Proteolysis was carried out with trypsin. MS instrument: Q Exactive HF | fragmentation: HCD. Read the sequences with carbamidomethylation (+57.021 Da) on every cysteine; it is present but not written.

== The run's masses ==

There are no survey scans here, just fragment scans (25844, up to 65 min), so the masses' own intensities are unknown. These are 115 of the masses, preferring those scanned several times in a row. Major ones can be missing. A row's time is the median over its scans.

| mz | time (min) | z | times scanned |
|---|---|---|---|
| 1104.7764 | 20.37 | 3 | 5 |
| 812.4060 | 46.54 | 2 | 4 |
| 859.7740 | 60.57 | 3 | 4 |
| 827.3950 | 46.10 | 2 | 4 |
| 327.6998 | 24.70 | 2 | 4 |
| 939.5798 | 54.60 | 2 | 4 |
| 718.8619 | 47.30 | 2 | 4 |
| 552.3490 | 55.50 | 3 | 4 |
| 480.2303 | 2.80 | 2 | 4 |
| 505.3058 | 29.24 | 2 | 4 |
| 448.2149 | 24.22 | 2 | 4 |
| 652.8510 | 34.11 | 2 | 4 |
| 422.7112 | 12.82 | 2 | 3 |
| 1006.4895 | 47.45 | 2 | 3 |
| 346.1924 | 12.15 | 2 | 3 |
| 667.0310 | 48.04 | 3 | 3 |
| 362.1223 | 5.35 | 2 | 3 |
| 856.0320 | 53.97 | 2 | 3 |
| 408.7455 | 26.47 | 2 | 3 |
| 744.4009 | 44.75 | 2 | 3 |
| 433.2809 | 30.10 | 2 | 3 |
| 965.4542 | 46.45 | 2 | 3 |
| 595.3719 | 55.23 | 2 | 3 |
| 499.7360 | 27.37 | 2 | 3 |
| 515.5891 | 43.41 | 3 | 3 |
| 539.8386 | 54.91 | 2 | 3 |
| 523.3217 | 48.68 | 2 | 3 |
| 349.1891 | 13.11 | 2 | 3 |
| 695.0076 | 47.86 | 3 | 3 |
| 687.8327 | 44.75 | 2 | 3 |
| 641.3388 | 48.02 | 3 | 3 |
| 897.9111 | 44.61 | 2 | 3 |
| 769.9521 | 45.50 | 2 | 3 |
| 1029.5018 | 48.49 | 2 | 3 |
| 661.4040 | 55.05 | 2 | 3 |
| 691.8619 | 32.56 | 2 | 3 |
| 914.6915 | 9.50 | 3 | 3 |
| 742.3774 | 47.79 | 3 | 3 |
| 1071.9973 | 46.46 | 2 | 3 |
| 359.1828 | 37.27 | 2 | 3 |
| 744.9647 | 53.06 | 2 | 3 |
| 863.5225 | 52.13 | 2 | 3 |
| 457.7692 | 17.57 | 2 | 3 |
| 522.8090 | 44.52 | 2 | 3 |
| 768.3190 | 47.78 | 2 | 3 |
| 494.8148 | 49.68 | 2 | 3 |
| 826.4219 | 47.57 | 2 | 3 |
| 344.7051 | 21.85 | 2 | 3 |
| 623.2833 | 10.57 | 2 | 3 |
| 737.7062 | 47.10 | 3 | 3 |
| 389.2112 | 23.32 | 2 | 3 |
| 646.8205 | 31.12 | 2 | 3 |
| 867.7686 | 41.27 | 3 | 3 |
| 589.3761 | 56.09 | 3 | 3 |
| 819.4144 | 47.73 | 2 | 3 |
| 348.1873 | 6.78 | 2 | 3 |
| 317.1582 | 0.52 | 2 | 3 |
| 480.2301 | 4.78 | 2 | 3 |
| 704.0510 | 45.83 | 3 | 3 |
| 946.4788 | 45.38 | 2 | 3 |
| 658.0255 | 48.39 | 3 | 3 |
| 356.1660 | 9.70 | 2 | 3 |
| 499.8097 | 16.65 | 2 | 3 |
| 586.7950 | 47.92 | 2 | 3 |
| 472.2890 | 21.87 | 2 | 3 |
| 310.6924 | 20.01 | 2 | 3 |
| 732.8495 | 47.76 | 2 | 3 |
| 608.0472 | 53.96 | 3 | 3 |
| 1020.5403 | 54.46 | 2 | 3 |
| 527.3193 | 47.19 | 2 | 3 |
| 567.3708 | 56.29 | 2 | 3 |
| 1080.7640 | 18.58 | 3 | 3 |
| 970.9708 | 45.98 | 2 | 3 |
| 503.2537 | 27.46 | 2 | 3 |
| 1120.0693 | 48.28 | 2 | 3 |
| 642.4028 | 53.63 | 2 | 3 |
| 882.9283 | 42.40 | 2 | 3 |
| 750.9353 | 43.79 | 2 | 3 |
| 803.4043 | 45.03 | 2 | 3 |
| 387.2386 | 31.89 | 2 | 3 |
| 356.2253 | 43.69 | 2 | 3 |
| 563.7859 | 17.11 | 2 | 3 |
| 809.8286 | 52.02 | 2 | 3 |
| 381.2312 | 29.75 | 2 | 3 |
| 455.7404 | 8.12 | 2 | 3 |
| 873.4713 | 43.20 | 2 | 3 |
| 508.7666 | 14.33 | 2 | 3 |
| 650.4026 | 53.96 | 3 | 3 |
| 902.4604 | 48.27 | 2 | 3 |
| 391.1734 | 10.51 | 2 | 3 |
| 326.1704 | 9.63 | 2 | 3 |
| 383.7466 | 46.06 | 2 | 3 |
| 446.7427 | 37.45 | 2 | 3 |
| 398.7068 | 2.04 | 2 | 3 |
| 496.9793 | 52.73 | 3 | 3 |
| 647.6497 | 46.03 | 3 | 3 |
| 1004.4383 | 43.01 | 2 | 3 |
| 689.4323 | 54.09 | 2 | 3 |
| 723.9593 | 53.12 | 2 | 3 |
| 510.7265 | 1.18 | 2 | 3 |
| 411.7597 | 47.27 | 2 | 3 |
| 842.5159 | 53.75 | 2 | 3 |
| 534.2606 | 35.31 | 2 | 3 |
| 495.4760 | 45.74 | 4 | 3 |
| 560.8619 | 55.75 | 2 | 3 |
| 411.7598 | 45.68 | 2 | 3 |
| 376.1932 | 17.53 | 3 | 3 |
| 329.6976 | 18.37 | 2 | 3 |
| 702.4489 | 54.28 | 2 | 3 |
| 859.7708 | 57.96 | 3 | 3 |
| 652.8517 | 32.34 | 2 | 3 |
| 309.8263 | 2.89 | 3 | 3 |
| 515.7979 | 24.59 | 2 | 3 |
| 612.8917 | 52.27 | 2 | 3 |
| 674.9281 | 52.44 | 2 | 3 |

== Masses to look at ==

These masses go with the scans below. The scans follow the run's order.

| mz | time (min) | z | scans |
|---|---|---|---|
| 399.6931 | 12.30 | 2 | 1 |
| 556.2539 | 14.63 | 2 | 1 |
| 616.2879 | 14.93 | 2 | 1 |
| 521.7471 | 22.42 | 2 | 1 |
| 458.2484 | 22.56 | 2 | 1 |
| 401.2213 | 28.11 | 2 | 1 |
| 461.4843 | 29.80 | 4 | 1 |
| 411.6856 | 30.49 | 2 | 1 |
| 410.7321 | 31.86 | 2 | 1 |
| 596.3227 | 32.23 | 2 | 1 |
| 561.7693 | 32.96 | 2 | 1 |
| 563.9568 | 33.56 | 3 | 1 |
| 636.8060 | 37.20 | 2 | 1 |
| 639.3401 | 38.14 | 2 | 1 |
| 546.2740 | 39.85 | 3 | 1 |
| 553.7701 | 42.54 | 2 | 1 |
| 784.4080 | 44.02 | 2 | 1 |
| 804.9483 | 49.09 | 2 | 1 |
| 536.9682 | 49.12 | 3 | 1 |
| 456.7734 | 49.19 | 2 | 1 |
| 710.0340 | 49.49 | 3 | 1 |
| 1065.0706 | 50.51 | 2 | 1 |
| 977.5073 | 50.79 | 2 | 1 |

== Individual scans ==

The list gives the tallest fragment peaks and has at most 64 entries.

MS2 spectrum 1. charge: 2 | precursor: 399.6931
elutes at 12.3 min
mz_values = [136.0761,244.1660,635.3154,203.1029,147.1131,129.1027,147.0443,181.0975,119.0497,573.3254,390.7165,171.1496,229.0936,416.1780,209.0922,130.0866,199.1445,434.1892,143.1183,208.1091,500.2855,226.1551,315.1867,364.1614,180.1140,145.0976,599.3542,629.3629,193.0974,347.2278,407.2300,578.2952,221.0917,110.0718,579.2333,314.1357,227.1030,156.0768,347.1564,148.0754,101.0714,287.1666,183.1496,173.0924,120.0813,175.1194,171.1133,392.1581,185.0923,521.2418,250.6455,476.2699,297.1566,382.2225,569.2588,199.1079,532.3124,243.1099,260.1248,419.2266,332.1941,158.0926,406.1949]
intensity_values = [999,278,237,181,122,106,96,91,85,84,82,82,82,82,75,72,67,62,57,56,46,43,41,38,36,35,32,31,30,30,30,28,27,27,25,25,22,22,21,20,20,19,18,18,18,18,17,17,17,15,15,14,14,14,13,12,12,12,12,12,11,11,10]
Identified fragments: 129.1027 [y1-H2O+] | 130.0866 [y1-NH3+] | 136.0761 [imm. Y] | 147.1131 [y1+] | 193.0974 [a2+] | 221.0917 [b2+] | 226.1551 [y2-H2O+] | 229.0936 [internal-GGN] | 244.1660 [y2+] | 364.1614 [a4+] | 392.1581 [b4+] | 407.2300 [y3+] | 578.2952 [y5+] | 635.3154 [y6+]
Top candidate: YGGNYPK
ID confidence: high, 95%

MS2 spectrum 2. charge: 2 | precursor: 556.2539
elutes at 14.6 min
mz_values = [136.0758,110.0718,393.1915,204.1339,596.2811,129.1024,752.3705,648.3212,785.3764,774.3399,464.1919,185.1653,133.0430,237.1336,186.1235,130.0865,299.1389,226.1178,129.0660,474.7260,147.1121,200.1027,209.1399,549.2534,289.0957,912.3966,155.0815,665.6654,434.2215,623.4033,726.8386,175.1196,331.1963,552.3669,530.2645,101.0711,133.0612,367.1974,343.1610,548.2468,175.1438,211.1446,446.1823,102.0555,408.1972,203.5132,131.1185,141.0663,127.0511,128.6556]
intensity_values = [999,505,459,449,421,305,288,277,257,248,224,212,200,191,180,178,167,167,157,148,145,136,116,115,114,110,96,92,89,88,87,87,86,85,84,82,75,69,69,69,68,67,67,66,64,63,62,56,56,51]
Identified fragments: 102.0555 [imm. E] | 110.0718 [imm. H] | 129.1024 [y1-H2O+] | 130.0865 [y1-NH3+] | 136.0758 [imm. Y] | 147.1121 [y1+] | 186.1235 [y2-H2O+] | 204.1339 [y2+] | 209.1399 [internal-HV-CO] | 237.1336 [internal-HV] | 299.1389 [a2+] | 393.1915 [y7++] | 434.2215 [y4+] | 446.1823 [b3-H2O+] | 464.1919 [b3+] | 474.7260 [y8++] | 549.2534 [y5+] | 648.3212 [y6+] | 785.3764 [y7+]
Top candidate: YYHVDTEGK
ID confidence: very high, 99%

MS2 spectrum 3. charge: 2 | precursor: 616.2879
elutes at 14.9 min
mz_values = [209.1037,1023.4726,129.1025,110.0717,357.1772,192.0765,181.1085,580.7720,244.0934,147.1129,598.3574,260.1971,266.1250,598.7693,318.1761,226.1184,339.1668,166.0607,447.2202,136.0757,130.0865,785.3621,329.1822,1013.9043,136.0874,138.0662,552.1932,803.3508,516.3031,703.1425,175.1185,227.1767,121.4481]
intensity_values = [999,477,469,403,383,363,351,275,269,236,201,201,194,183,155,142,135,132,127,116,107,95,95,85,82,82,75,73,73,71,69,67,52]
Identified fragments: 110.0717 [imm. H] | 129.1025 [y1-H2O+] | 130.0865 [y1-NH3+] | 147.1129 [y1+] | 181.1085 [a2+] | 209.1037 [b2+] | 266.1250 [b3+] | 318.1761 [y3+] | 357.1772 [internal-AVEG] | 447.2202 [y4+] | 580.7720 [y11++] | 785.3621 [b8+] | 1023.4726 [y10+]
Top candidate: AHGFDSAVEGNK
ID confidence: very high, 99%

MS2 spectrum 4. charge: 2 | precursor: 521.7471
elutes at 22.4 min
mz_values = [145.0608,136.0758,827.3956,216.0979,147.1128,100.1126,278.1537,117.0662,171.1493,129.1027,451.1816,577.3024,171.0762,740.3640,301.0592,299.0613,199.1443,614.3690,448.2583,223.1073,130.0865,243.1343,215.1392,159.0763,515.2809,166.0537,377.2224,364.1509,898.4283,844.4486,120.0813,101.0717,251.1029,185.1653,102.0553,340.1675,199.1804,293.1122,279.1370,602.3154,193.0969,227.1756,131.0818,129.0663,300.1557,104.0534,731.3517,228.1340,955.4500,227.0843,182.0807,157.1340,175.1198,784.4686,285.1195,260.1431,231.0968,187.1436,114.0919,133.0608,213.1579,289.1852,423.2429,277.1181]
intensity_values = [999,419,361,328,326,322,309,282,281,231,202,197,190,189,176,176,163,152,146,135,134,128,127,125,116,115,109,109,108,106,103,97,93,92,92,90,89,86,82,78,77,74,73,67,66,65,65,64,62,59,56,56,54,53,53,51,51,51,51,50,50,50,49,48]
Identified fragments: 101.0717 [internal-GA-CO] | 102.0553 [imm. E] | 104.0534 [imm. M] | 117.0662 [a2+] | 129.0663 [internal-GA] | 129.1027 [y1-H2O+] | 130.0865 [y1-NH3+] | 131.0818 [internal-AS-CO] | 136.0758 [imm. Y] | 145.0608 [b2+] | 147.1128 [y1+] | 159.0763 [internal-AS] | 216.0979 [b3+] | 223.1073 [internal-SY-CO] | 251.1029 [internal-SY] | 260.1431 [y2-H2O+] | 278.1537 [y2+] | 285.1195 [b4-H2O+] | 293.1122 [internal-YE] | 300.1557 [internal-EAV] | 364.1509 [internal-YEA] | 377.2224 [y3+] | 448.2583 [y4+] | 451.1816 [internal-ASYE] | 577.3024 [y5+] | 740.3640 [y6+] | 827.3956 [y7+] | 898.4283 [y8+] | 955.4500 [y9+]
Top candidate: SGASYEAVMK
ID confidence: very high, 99%

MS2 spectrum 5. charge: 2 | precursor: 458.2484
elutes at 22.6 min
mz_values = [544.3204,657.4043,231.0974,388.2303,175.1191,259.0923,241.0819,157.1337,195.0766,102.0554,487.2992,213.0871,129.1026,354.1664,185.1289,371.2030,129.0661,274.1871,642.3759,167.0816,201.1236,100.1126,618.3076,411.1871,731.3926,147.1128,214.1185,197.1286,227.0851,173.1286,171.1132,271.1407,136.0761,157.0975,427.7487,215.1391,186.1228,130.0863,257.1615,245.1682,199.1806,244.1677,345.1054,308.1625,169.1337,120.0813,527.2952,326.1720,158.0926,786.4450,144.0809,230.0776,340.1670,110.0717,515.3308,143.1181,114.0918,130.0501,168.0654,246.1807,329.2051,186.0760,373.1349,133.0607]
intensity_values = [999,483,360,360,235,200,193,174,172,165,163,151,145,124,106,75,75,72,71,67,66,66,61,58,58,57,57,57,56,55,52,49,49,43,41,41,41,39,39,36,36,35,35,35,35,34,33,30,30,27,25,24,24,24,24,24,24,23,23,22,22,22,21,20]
Identified fragments: 102.0554 [a1+] | 129.1026 [internal-GV-CO] | 143.1181 [internal-LG-CO] | 157.0975 [internal-GV] | 158.0926 [y1-NH3+] | 171.1132 [internal-LG] | 175.1191 [y1+] | 186.1228 [internal-VN-CO] | 214.1185 [internal-VN] | 231.0974 [a2+] | 241.0819 [b2-H2O+] | 257.1615 [y2-NH3+] | 259.0923 [b2+] | 271.1407 [internal-GVN] | 274.1871 [y2+] | 329.2051 [y6++] | 354.1664 [b3-H2O+] | 371.2030 [y3-NH3+] | 388.2303 [y3+] | 411.1871 [b4-H2O+] | 487.2992 [y4+] | 527.2952 [y5-NH3+] | 544.3204 [y5+] | 657.4043 [y6+] | 786.4450 [y7+]
Top candidate: EELGVNVR
ID confidence: very high, 99%

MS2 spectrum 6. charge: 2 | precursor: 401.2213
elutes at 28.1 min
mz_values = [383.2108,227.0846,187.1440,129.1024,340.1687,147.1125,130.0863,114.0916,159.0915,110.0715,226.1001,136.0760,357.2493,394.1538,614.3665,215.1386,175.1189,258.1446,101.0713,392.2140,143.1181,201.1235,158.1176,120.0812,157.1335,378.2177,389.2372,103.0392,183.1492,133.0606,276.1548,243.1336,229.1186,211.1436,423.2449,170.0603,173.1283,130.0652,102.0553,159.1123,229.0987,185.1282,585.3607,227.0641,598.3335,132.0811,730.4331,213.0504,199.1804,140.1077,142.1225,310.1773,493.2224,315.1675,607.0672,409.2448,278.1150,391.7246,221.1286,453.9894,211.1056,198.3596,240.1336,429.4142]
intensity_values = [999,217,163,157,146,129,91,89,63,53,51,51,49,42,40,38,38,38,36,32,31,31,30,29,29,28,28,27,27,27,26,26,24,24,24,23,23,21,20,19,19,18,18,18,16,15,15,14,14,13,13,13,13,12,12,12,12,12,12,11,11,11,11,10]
Identified fragments: no ion series assigned
Top candidate: no peptide assigned

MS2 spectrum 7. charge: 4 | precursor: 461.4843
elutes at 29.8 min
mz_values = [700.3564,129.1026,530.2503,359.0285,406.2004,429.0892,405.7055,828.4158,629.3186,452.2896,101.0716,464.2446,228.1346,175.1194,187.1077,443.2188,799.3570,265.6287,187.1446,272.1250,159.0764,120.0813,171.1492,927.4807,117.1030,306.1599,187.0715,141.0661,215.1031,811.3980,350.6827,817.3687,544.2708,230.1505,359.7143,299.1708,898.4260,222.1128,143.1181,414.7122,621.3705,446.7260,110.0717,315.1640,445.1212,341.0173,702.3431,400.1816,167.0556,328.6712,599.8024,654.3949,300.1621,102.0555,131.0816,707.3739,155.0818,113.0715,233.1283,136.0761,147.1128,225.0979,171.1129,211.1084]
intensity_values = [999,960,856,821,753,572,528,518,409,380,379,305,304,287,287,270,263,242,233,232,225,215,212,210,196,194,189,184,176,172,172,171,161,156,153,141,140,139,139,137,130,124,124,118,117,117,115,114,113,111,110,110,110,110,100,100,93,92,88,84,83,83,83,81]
Identified fragments: 101.0716 [imm. Q] | 102.0555 [imm. E] | 110.0717 [imm. H] | 131.0816 [internal-GT-CO] | 141.0661 [internal-GT-H2O] | 143.1181 [internal-AV-CO] | 159.0764 [internal-GT] | 171.1129 [internal-AV] | 175.1194 [y1+] | 187.0715 [internal-GE] | 187.1077 [internal-VS] | 215.1031 [internal-DV] | 222.1128 [y3++] | 225.0979 [internal-SH] | 228.1346 [internal-VQ] | 230.1505 [b2+] | 265.6287 [y4++] | 272.1250 [internal-GDV] | 299.1708 [internal-VQA] | 306.1599 [y2+] | 315.1640 [y5++] | 350.6827 [y6++] | 400.1816 [b9-H2O++] | 405.7055 [y7-H2O++] | 406.2004 [y7-NH3++] | 414.7122 [y7++] | 443.2188 [y3+] | 464.2446 [y8++] | 530.2503 [y4+] | 544.2708 [b6+] | 599.8024 [y11++] | 629.3186 [y5+] | 700.3564 [y6+] | 702.3431 [b8+] | 799.3570 [b9-H2O+] | 817.3687 [b9+] | 828.4158 [y7+] | 898.4260 [b10-H2O+] | 927.4807 [y8+]
Top candidate: TKGEAGTGDVVQAVSHMR
ID confidence: very high, 99%

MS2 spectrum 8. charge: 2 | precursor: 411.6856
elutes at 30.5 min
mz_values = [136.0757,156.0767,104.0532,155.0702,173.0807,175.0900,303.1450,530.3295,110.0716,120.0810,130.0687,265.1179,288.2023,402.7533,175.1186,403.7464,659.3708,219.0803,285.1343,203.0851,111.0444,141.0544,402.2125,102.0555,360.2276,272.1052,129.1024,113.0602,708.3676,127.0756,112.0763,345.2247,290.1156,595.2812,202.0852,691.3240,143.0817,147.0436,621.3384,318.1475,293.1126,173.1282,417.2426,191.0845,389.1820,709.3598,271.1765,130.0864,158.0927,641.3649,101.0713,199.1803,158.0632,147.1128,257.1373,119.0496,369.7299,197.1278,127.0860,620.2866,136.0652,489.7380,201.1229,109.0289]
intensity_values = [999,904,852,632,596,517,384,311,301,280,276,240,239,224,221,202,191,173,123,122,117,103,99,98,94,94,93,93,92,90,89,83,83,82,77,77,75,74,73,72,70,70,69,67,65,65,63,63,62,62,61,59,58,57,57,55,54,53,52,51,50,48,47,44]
Identified fragments: 104.0532 [imm. M] | 110.0716 [imm. H] | 120.0810 [imm. F] | 156.0767 [y1+] | 175.0900 [a2+] | 203.0851 [b2+] | 272.1052 [b3-H2O+] | 285.1343 [y2-H2O+] | 290.1156 [b3+] | 303.1450 [y2+] | 318.1475 [internal-SMV] | 389.1820 [internal-ASMV] | 402.2125 [y3+] | 620.2866 [y5+] | 691.3240 [y6+]
Top candidate: MASMVFH
ID confidence: very high, 99%

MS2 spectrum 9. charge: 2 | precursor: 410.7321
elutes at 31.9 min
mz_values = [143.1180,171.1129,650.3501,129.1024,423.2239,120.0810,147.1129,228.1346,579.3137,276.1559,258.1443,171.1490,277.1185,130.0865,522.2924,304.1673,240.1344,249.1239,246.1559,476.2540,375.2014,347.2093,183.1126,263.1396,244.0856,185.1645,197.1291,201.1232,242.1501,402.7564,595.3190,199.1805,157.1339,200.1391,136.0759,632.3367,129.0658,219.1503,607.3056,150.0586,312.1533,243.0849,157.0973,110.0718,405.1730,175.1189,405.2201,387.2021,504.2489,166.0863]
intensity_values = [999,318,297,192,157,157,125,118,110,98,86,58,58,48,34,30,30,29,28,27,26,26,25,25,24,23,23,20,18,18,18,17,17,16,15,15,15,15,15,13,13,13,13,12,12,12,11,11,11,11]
Identified fragments: 120.0810 [imm. F] | 129.0658 [internal-AG] | 129.1024 [y1-H2O+] | 130.0865 [y1-NH3+] | 143.1180 [a2+] | 147.1129 [y1+] | 157.0973 [internal-GV] | 171.1129 [b2+] | 228.1346 [internal-AGV] | 242.1501 [b3+] | 249.1239 [internal-FE-CO] | 258.1443 [y2-H2O+] | 276.1559 [y2+] | 277.1185 [internal-FE] | 304.1673 [internal-GVF] | 375.2014 [internal-AGVF] | 423.2239 [y3+] | 522.2924 [y4+] | 579.3137 [y5+] | 632.3367 [y6-H2O+] | 650.3501 [y6+]
Top candidate: GLAGVFEK
ID confidence: very high, 99%

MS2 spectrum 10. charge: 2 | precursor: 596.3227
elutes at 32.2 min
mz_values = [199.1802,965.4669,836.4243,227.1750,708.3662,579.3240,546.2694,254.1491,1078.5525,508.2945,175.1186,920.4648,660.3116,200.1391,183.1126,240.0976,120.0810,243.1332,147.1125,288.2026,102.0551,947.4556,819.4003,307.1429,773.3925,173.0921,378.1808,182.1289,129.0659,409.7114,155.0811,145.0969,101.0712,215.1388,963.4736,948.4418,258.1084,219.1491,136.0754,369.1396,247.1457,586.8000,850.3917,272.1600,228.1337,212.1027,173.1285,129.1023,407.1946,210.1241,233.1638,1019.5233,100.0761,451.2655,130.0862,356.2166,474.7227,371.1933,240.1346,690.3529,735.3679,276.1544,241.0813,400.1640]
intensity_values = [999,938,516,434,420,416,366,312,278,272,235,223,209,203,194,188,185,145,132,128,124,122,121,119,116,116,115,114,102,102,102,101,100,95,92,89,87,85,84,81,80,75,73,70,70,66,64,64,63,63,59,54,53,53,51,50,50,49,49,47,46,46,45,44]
Identified fragments: 101.0712 [imm. Q] | 102.0551 [imm. E] | 129.0659 [internal-AG] | 136.0754 [imm. Y] | 175.1186 [y1+] | 199.1802 [a2+] | 215.1388 [internal-LE-CO] | 227.1750 [b2+] | 240.0976 [internal-EQ-H2O] | 243.1332 [internal-LE] | 258.1084 [internal-EQ] | 288.2026 [y2+] | 356.2166 [b3+] | 371.1933 [internal-LEQ] | 409.7114 [y7-H2O++] | 451.2655 [y3+] | 474.7227 [y8-NH3++] | 579.3240 [y5+] | 690.3529 [y6-H2O+] | 708.3662 [y6+] | 819.4003 [y7-NH3+] | 836.4243 [y7+] | 947.4556 [y8-H2O+] | 948.4418 [y8-NH3+] | 965.4669 [y8+] | 1078.5525 [y9+]
Top candidate: ILEQEAGYLR
ID confidence: very high, 99%

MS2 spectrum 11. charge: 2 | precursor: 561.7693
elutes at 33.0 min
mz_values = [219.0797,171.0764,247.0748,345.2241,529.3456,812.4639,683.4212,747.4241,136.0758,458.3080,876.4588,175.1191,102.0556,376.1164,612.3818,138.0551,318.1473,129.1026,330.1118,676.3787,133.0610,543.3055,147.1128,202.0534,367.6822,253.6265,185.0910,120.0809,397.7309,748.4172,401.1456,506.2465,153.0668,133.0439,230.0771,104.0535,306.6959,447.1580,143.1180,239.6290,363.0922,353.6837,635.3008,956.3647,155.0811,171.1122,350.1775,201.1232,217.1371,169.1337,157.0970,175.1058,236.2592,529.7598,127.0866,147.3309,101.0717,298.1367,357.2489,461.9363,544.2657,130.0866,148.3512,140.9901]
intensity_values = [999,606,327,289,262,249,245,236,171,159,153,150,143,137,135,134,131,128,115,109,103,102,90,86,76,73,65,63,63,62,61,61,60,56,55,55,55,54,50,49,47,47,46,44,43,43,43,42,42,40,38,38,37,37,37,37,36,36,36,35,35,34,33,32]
Identified fragments: 102.0556 [imm. E] | 104.0535 [imm. M] | 143.1180 [internal-IG-CO] | 171.1122 [internal-IG] | 175.1191 [y1+] | 219.0797 [a2+] | 247.0748 [b2+] | 345.2241 [y3+] | 376.1164 [b3+] | 447.1580 [b4+] | 458.3080 [y4+] | 529.3456 [y5+] | 612.3818 [y6-CH4SO+] | 676.3787 [y6+] | 683.4212 [y7-CH4SO+] | 747.4241 [y7+] | 812.4639 [y8-CH4SO+] | 876.4588 [y8+]
Top candidate: DMEAM(+15.99)AIGLR
ID confidence: very high, 99%

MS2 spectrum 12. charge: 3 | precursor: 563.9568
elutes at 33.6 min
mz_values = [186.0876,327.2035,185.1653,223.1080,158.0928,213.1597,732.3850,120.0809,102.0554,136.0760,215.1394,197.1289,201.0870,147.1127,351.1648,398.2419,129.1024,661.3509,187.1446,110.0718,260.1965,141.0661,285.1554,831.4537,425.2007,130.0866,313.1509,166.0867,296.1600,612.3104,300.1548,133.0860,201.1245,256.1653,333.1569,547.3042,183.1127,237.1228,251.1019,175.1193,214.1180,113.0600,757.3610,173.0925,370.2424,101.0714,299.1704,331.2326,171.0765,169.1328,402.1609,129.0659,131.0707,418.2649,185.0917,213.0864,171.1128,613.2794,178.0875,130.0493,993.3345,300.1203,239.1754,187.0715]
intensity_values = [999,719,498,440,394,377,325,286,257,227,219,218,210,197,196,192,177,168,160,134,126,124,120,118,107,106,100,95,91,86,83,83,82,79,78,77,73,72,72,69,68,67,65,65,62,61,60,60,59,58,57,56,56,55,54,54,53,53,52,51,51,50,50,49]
Identified fragments: no ion series assigned
Top candidate: unknown

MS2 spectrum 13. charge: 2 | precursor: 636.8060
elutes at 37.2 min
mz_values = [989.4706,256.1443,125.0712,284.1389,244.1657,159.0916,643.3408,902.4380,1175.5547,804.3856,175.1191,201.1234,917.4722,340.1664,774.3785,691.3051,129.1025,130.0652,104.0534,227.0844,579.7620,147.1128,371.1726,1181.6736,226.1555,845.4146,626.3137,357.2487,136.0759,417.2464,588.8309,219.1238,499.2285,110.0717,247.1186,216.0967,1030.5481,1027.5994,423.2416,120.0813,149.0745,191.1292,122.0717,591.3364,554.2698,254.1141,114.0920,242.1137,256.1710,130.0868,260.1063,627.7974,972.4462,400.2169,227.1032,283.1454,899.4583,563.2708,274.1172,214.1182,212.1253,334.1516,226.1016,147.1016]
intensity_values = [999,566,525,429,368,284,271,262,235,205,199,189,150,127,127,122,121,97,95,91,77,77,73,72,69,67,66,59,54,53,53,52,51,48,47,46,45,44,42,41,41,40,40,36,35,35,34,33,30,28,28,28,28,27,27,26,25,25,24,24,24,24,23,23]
Identified fragments: 104.0534 [imm. M] | 159.0916 [imm. W] | 175.1191 [y1+] | 216.0967 [internal-SGA] | 227.1032 [internal-PE] | 256.1443 [a2+] | 260.1063 [internal-GAM] | 274.1172 [internal-WS] | 284.1389 [b2+] | 371.1726 [b3+] | 400.2169 [y3-NH3+] | 417.2464 [y3+] | 499.2285 [b5+] | 579.7620 [y10-NH3++] | 626.3137 [y5-NH3+] | 627.7974 [precursor-H2O++] | 643.3408 [y5+] | 774.3785 [y6+] | 845.4146 [y7+] | 902.4380 [y8+] | 972.4462 [y9-NH3+] | 989.4706 [y9+] | 1175.5547 [y10+]
Top candidate: PWSGAMPEIER
ID confidence: very high, 99%

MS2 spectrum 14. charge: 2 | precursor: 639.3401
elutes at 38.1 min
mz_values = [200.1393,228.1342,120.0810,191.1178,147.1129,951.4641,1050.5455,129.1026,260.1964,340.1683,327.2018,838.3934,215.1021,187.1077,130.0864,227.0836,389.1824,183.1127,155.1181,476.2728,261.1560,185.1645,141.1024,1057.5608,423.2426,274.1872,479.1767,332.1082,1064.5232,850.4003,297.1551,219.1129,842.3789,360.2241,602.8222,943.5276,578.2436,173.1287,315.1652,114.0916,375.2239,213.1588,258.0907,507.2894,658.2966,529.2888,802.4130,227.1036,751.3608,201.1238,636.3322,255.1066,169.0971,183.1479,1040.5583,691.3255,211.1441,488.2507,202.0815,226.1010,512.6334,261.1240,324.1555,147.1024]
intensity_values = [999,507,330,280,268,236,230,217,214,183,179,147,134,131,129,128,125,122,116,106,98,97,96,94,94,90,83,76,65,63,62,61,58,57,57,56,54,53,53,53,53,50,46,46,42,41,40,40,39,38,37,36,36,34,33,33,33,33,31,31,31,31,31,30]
Identified fragments: 120.0810 [imm. F] | 129.1026 [y1-H2O+] | 130.0864 [y1-NH3+] | 147.1129 [y1+] | 173.1287 [internal-IS-CO] | 183.1127 [internal-IS-H2O] | 185.1645 [internal-IV-CO] | 200.1393 [a2+] | 201.1238 [internal-IS] | 213.1588 [internal-IV] | 228.1342 [b2+] | 261.1560 [y2+] | 327.2018 [b3+] | 332.1082 [internal-SDE] | 360.2241 [y3+] | 479.1767 [internal-SDEF] | 507.2894 [y4+] | 636.3322 [y5+] | 751.3608 [y6+] | 838.3934 [y7+] | 1050.5455 [y9+]
Top candidate: NIVISDEFVNK
ID confidence: very high, 99%

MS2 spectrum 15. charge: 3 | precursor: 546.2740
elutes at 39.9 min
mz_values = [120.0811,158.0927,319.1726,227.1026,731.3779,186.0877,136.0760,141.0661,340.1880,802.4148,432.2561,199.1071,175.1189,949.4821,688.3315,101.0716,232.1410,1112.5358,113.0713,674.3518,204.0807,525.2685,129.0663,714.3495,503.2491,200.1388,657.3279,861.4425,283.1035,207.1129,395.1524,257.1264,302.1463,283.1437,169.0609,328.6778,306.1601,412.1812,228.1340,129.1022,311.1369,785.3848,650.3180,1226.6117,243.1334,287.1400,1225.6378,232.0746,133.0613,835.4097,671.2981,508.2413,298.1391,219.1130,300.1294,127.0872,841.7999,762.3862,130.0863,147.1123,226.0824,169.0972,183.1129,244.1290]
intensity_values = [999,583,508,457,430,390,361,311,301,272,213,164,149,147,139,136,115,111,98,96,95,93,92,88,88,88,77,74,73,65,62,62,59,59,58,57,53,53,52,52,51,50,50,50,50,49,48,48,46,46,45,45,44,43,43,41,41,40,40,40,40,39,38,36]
Identified fragments: 101.0716 [imm. Q] | 120.0811 [imm. F] | 129.0663 [internal-AG] | 136.0760 [imm. Y] | 158.0927 [a2+] | 169.0609 [b2-NH3+] | 169.0972 [internal-AP] | 175.1189 [y1+] | 186.0877 [b2+] | 199.1071 [internal-PE-CO] | 200.1388 [internal-NI-CO] | 219.1130 [internal-FA] | 227.1026 [internal-PE] | 228.1340 [internal-NI] | 232.1410 [y2+] | 243.1334 [internal-EI] | 257.1264 [internal-AGQ] | 283.1437 [b3+] | 298.1391 [internal-APE] | 300.1294 [internal-GQN] | 302.1463 [y3-NH3+] | 311.1369 [internal-YF] | 319.1726 [y3+] | 328.6778 [y6-H2O++] | 340.1880 [internal-PEI] | 395.1524 [b4-NH3+] | 412.1812 [b4+] | 432.2561 [y4+] | 503.2491 [internal-PEIY] | 508.2413 [b5-NH3+] | 525.2685 [b5+] | 650.3180 [internal-PEIYF] | 657.3279 [y6-NH3+] | 671.2981 [b6-NH3+] | 674.3518 [y6+] | 688.3315 [b6+] | 714.3495 [y7-NH3+] | 731.3779 [y7+] | 785.3848 [y8-NH3+] | 802.4148 [y8+] | 835.4097 [b7+] | 949.4821 [y9+] | 1112.5358 [y10+] | 1225.6378 [y11+]
Top candidate: NAPEIYFAGQNISGR
ID confidence: very high, 99%

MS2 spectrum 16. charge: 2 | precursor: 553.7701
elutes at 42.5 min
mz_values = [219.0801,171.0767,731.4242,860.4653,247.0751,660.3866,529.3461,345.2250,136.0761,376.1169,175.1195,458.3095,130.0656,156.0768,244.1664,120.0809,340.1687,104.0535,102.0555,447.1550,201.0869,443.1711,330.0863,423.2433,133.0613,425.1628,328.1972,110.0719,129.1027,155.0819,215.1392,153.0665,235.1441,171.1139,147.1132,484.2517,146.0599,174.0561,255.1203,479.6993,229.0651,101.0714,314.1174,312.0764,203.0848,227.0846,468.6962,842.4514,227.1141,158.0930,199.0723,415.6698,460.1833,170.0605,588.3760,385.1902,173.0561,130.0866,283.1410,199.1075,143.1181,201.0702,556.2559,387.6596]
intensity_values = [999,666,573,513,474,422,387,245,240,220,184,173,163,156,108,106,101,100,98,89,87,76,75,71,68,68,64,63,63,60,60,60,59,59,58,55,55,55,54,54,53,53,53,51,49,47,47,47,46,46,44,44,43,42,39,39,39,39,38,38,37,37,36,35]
Against scan 11, this peptide measures about 16.00 Da lighter. Recurring here: scan 11's b2+, b3+, b4+, y1+, y3+, y4+ and y5+. Moved by the same mass: scan 11's y6+ to 660.3866, y7+ to 731.4242, y8+ to 860.4653.
Identified fragments: 102.0555 [imm. E] | 104.0535 [imm. M] | 143.1181 [internal-IG-CO] | 158.0930 [y1-NH3+] | 171.1139 [internal-IG] | 175.1195 [y1+] | 201.0869 [internal-EA] | 203.0848 [internal-AM] | 219.0801 [a2+] | 229.0651 [b2-H2O+] | 247.0751 [b2+] | 328.1972 [y3-NH3+] | 345.2250 [y3+] | 376.1169 [b3+] | 447.1550 [b4+] | 458.3095 [y4+] | 529.3461 [y5+] | 660.3866 [y6+] | 731.4242 [y7+] | 842.4514 [y8-H2O+] | 860.4653 [y8+]
Top candidate: DMEAMAIGLR
ID confidence: very high, 99%

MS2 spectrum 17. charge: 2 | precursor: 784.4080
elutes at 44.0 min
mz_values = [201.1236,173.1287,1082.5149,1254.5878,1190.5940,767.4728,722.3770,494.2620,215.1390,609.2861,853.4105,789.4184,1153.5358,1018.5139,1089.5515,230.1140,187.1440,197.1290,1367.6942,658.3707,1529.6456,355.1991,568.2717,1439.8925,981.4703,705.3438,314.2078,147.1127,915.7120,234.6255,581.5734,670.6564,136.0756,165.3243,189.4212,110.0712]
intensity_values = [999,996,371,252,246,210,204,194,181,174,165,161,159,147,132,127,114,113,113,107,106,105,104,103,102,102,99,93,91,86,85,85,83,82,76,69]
Identified fragments: 147.1127 [y1+] | 173.1287 [a2+] | 187.1440 [internal-IT-CO] | 197.1290 [internal-IT-H2O] | 201.1236 [b2+] | 215.1390 [internal-IT] | 230.1140 [internal-TQ] | 314.2078 [b3+] | 494.2620 [y4+] | 568.2717 [y10-H2O++] | 609.2861 [y5+] | 658.3707 [y6-CH4SO+] | 705.3438 [y6-NH3+] | 722.3770 [y6+] | 789.4184 [y7-CH4SO+] | 853.4105 [y7+] | 981.4703 [y8+] | 1018.5139 [y9-CH4SO+] | 1082.5149 [y9+] | 1089.5515 [y10-CH4SO+] | 1254.5878 [y11+] | 1367.6942 [y12+]
Top candidate: TVITATQMLDSM(+15.99)IK
ID confidence: very high, 99%

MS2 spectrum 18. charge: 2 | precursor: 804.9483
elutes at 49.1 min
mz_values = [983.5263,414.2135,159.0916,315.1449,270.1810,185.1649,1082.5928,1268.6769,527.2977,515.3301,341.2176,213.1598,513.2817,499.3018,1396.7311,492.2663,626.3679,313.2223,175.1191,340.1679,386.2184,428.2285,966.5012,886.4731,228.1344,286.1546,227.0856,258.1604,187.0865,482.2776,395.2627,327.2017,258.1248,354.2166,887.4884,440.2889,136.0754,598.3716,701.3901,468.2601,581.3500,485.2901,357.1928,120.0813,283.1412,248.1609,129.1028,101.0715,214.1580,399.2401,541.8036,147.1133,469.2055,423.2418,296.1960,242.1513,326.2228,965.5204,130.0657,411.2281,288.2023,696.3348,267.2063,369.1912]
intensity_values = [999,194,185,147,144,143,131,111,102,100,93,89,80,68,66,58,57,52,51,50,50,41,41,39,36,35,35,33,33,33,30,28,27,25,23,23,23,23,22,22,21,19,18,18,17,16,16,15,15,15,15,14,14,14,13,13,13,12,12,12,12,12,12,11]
Identified fragments: 101.0715 [imm. Q] | 159.0916 [imm. W] | 175.1191 [y1+] | 185.1649 [a2+] | 213.1598 [b2+] | 228.1344 [internal-NL] | 258.1248 [internal-AW] | 258.1604 [internal-WV-CO] | 270.1810 [b3+] | 283.1412 [internal-PGQ] | 286.1546 [internal-WV] | 288.2023 [y2+] | 313.2223 [a4+] | 315.1449 [internal-GAW] | 341.2176 [b4+] | 357.1928 [internal-AWV] | 414.2135 [internal-VGAW] | 469.2055 [internal-PGQAD] | 492.2663 [y9++] | 499.3018 [a5+] | 515.3301 [y4+] | 527.2977 [b5+] | 541.8036 [y10++] | 598.3716 [a6+] | 626.3679 [b6+] | 701.3901 [y6+] | 886.4731 [y8+] | 965.5204 [y9-H2O+] | 966.5012 [y9-NH3+] | 983.5263 [y9+] | 1082.5928 [y10+] | 1268.6769 [y11+] | 1396.7311 [y13+]
Top candidate: IVGAWVPGQADNLLR
ID confidence: very high, 99%

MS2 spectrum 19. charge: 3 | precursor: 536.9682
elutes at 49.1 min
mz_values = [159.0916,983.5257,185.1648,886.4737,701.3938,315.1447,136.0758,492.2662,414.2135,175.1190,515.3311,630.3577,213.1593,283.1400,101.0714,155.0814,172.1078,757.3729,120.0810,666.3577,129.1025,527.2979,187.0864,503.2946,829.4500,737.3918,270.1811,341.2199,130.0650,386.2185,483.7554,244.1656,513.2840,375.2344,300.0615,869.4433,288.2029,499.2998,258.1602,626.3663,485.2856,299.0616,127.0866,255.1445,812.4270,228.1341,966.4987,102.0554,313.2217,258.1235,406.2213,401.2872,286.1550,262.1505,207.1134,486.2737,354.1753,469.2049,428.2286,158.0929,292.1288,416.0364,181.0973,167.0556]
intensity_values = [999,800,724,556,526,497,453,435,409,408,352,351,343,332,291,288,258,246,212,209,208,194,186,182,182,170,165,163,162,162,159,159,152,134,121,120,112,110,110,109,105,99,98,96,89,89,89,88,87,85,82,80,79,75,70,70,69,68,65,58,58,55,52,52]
Same neutral mass as scan 18, in a different charge state and at about the same time. The peaks in common include scan 18's b6+, y1+, y2+, y4+, y6+, y8+, y9+ and y9++.
Identified fragments: 101.0714 [imm. Q] | 127.0866 [internal-PG-CO] | 155.0814 [internal-PG] | 158.0929 [y1-NH3+] | 159.0916 [imm. W] | 175.1190 [y1+] | 185.1648 [a2+] | 213.1593 [b2+] | 228.1341 [internal-NL] | 258.1235 [internal-AW] | 258.1602 [internal-WV-CO] | 270.1811 [b3+] | 283.1400 [internal-PGQ] | 286.1550 [internal-WV] | 288.2029 [y2+] | 313.2217 [a4+] | 315.1447 [internal-GAW] | 341.2199 [b4+] | 354.1753 [internal-PGQA] | 401.2872 [y3+] | 406.2213 [y7-H2O++] | 414.2135 [internal-VGAW] | 469.2049 [internal-PGQAD] | 483.7554 [y9-NH3++] | 492.2662 [y9++] | 499.2998 [a5+] | 515.3311 [y4+] | 527.2979 [b5+] | 626.3663 [b6+] | 630.3577 [y5+] | 701.3938 [y6+] | 812.4270 [y7-NH3+] | 829.4500 [y7+] | 869.4433 [y8-NH3+] | 886.4737 [y8+] | 966.4987 [y9-NH3+] | 983.5257 [y9+]
Top candidate: IVGAWVPGQADNLLR
ID confidence: very high, 99%

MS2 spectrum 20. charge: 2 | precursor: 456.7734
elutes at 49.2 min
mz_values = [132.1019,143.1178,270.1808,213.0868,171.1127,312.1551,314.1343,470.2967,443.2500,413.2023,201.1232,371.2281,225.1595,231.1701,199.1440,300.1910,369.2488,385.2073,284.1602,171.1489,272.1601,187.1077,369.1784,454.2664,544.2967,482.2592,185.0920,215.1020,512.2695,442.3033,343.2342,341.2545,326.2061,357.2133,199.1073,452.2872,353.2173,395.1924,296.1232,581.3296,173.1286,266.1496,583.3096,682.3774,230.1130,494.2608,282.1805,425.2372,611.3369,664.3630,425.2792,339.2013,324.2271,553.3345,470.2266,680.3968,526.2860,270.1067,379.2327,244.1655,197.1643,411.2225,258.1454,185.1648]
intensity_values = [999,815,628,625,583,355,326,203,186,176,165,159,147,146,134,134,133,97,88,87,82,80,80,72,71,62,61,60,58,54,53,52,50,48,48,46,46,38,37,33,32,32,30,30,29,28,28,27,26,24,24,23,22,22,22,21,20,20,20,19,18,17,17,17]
Identified fragments: 132.1019 [y1+] | 143.1178 [a2+] | 171.1127 [b2+] | 171.1489 [internal-VV-CO] | 173.1286 [internal-VT-CO] | 185.0920 [internal-PD-CO] | 187.1077 [internal-DV-CO] | 199.1073 [internal-TP] | 199.1440 [internal-VV] | 201.1232 [internal-VT] | 213.0868 [internal-PD] | 215.1020 [internal-DV] | 231.1701 [y2+] | 270.1808 [b3+] | 282.1805 [internal-VVT-H2O] | 296.1232 [internal-TPD-H2O] | 300.1910 [internal-VVT] | 312.1551 [internal-PDV] | 314.1343 [internal-TPD] | 341.2545 [a4+] | 369.2488 [b4+] | 413.2023 [internal-VTPD] | 425.2372 [y4-H2O+] | 442.3033 [a5+] | 443.2500 [y4+] | 452.2872 [b5-H2O+] | 470.2967 [b5+] | 526.2860 [y5-H2O+] | 544.2967 [y5+] | 664.3630 [b7-H2O+] | 682.3774 [b7+]
Top candidate: GIVVTPDVL
ID confidence: very high, 99%

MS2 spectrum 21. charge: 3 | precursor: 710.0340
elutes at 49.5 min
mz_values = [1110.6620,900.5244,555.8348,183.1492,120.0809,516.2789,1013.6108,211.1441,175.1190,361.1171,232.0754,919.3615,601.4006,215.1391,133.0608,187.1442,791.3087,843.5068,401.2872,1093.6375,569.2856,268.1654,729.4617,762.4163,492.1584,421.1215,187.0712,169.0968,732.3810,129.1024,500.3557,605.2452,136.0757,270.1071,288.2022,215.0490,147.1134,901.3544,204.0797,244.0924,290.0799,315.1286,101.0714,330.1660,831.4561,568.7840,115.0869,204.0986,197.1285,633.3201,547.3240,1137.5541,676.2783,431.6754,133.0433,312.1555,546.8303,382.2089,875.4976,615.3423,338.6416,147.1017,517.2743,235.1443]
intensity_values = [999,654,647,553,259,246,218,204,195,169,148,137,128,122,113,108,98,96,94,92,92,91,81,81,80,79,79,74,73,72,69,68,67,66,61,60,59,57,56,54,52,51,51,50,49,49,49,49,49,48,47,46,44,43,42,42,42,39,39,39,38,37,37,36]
Identified fragments: 101.0714 [imm. Q] | 133.0433 [imm. C(cam)] | 175.1190 [y1+] | 183.1492 [internal-PL-CO] | 187.0712 [internal-AD] | 197.1285 [internal-VP] | 204.0797 [a2+] | 211.1441 [internal-PL] | 232.0754 [b2+] | 244.0924 [internal-DAG] | 268.1654 [internal-PLG] | 288.2022 [y2+] | 290.0799 [internal-CE] | 315.1286 [internal-ADAG] | 361.1171 [b3+] | 382.2089 [internal-PLGN] | 401.2872 [y3+] | 421.1215 [internal-CEM] | 492.1584 [b4+] | 500.3557 [y4+] | 546.8303 [y10-H2O++] | 547.3240 [y10-NH3++] | 555.8348 [y10++] | 601.4006 [y5+] | 605.2452 [b5+] | 676.2783 [b6+] | 729.4617 [y6+] | 791.3087 [b7+] | 843.5068 [y7+] | 900.5244 [y8+] | 901.3544 [b9-H2O+] | 919.3615 [b9+] | 1013.6108 [y9+] | 1093.6375 [y10-NH3+] | 1110.6620 [y10+]
Top candidate: ACEMLADAGVPLGNQTVLLR
ID confidence: very high, 99%
Probably mixed in: LTLDTIFVPNTGK [z=2] - 147.1134 [y1+] | 215.1391 [b2+] | 516.2789 [y5+] | 615.3423 [y6+] | 762.4163 [y7+] | 875.4976 [y8+]

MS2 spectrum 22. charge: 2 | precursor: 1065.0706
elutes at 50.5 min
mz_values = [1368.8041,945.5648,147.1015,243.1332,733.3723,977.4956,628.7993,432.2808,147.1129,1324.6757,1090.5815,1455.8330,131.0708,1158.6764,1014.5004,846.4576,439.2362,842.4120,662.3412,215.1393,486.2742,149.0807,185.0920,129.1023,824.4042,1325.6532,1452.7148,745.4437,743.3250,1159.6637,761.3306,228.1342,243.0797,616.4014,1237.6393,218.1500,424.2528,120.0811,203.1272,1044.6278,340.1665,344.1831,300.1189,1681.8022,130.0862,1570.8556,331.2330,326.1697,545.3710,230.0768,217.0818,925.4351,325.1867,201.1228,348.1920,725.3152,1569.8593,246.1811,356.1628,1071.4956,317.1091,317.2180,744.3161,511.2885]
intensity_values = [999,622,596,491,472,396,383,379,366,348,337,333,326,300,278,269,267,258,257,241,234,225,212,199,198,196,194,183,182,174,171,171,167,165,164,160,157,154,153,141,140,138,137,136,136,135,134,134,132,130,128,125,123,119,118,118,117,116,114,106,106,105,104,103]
Identified fragments: 129.1023 [y1-H2O+] | 130.0862 [y1-NH3+] | 147.1129 [y1+] | 201.1228 [y2-NH3+] | 215.1393 [a2+] | 218.1500 [y2+] | 243.1332 [b2+] | 317.1091 [internal-DNS] | 325.1867 [internal-PIN] | 326.1697 [b3-H2O+] | 331.2330 [y3+] | 344.1831 [b3+] | 424.2528 [internal-PINV] | 432.2808 [y4+] | 511.2885 [internal-PINVS] | 545.3710 [y5+] | 616.4014 [y6+] | 743.3250 [b7-H2O+] | 745.4437 [y7+] | 761.3306 [b7+] | 945.5648 [y9+] | 1044.6278 [y10+] | 1158.6764 [y11+] | 1368.8041 [y13+] | 1455.8330 [y14+] | 1569.8593 [y15+] | 1570.8556 [y15+ isotope]
Top candidate: IETTDNSPINVSLEALTLAK
ID confidence: very high, 99%

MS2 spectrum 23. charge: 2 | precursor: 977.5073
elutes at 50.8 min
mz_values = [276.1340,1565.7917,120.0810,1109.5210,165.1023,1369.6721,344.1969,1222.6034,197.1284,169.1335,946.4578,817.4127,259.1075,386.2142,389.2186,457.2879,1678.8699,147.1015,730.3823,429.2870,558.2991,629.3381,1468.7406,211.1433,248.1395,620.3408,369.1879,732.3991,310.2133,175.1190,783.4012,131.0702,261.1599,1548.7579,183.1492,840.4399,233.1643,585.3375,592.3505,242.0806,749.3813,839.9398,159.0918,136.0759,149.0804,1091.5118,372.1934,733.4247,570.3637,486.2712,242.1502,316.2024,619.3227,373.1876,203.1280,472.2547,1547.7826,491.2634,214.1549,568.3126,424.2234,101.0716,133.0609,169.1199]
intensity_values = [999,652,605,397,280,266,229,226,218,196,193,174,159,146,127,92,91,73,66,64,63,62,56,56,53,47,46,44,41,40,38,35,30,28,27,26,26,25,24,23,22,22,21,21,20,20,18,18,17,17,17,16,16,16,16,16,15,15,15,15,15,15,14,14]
Identified fragments: 101.0716 [imm. Q] | 120.0810 [imm. F] | 136.0759 [imm. Y] | 169.1335 [internal-PV-CO] | 175.1190 [y1+] | 183.1492 [internal-LP-CO] | 197.1284 [internal-PV] | 211.1433 [internal-LP] | 214.1549 [internal-QL-CO] | 233.1643 [internal-FL-CO] | 242.1502 [internal-QL] | 248.1395 [a2+] | 259.1075 [b2-NH3+] | 261.1599 [internal-FL] | 276.1340 [b2+] | 310.2133 [internal-LPV] | 344.1969 [internal-PVF] | 369.1879 [y3-NH3+] | 372.1934 [b3-NH3+] | 386.2142 [y3+] | 389.2186 [b3+] | 424.2234 [internal-FLY] | 486.2712 [b4+] | 558.2991 [y5+] | 568.3126 [b5-NH3+] | 585.3375 [b5+] | 620.3408 [internal-PVFLY] | 629.3381 [y6+] | 730.3823 [y7+] | 749.3813 [internal-PVFLYE] | 783.4012 [y14++] | 817.4127 [y8+] | 839.9398 [y15++] | 840.4399 [y15++ isotope] | 946.4578 [y9+] | 1091.5118 [y10-H2O+] | 1109.5210 [y10+] | 1222.6034 [y11+] | 1369.6721 [y12+] | 1468.7406 [y13+] | 1547.7826 [y14-H2O+] | 1548.7579 [y14-NH3+] | 1565.7917 [y14+] | 1678.8699 [y15+]
Top candidate: FQLPVFLYESTATAPNR
ID confidence: very high, 99%

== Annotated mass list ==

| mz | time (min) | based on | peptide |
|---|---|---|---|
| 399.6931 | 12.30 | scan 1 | YGGNYPK |
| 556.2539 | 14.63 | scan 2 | YYHVDTEGK |
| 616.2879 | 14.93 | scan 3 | AHGFDSAVEGNK |
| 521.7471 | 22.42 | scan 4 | SGASYEAVMK |
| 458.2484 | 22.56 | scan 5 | EELGVNVR |
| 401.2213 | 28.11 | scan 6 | unassigned |
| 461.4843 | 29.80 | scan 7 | TKGEAGTGDVVQAVSHMR |
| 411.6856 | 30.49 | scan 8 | MASMVFH |
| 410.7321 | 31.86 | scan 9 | GLAGVFEK |
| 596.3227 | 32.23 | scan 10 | ILEQEAGYLR |
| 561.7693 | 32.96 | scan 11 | DMEAM(+15.99)AIGLR |
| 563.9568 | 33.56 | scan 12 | unassigned |
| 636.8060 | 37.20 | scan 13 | PWSGAMPEIER |
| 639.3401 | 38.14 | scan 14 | NIVISDEFVNK |
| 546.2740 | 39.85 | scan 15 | NAPEIYFAGQNISGR |
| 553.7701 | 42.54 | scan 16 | DMEAMAIGLR |
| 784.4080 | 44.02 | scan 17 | TVITATQMLDSM(+15.99)IK |
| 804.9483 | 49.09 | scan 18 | IVGAWVPGQADNLLR |
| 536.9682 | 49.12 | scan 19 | IVGAWVPGQADNLLR |
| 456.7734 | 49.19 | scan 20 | GIVVTPDVL |
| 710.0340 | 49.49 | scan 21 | ACEMLADAGVPLGNQTVLLR |
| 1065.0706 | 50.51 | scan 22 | IETTDNSPINVSLEALTLAK |
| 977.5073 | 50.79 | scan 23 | FQLPVFLYESTATAPNR |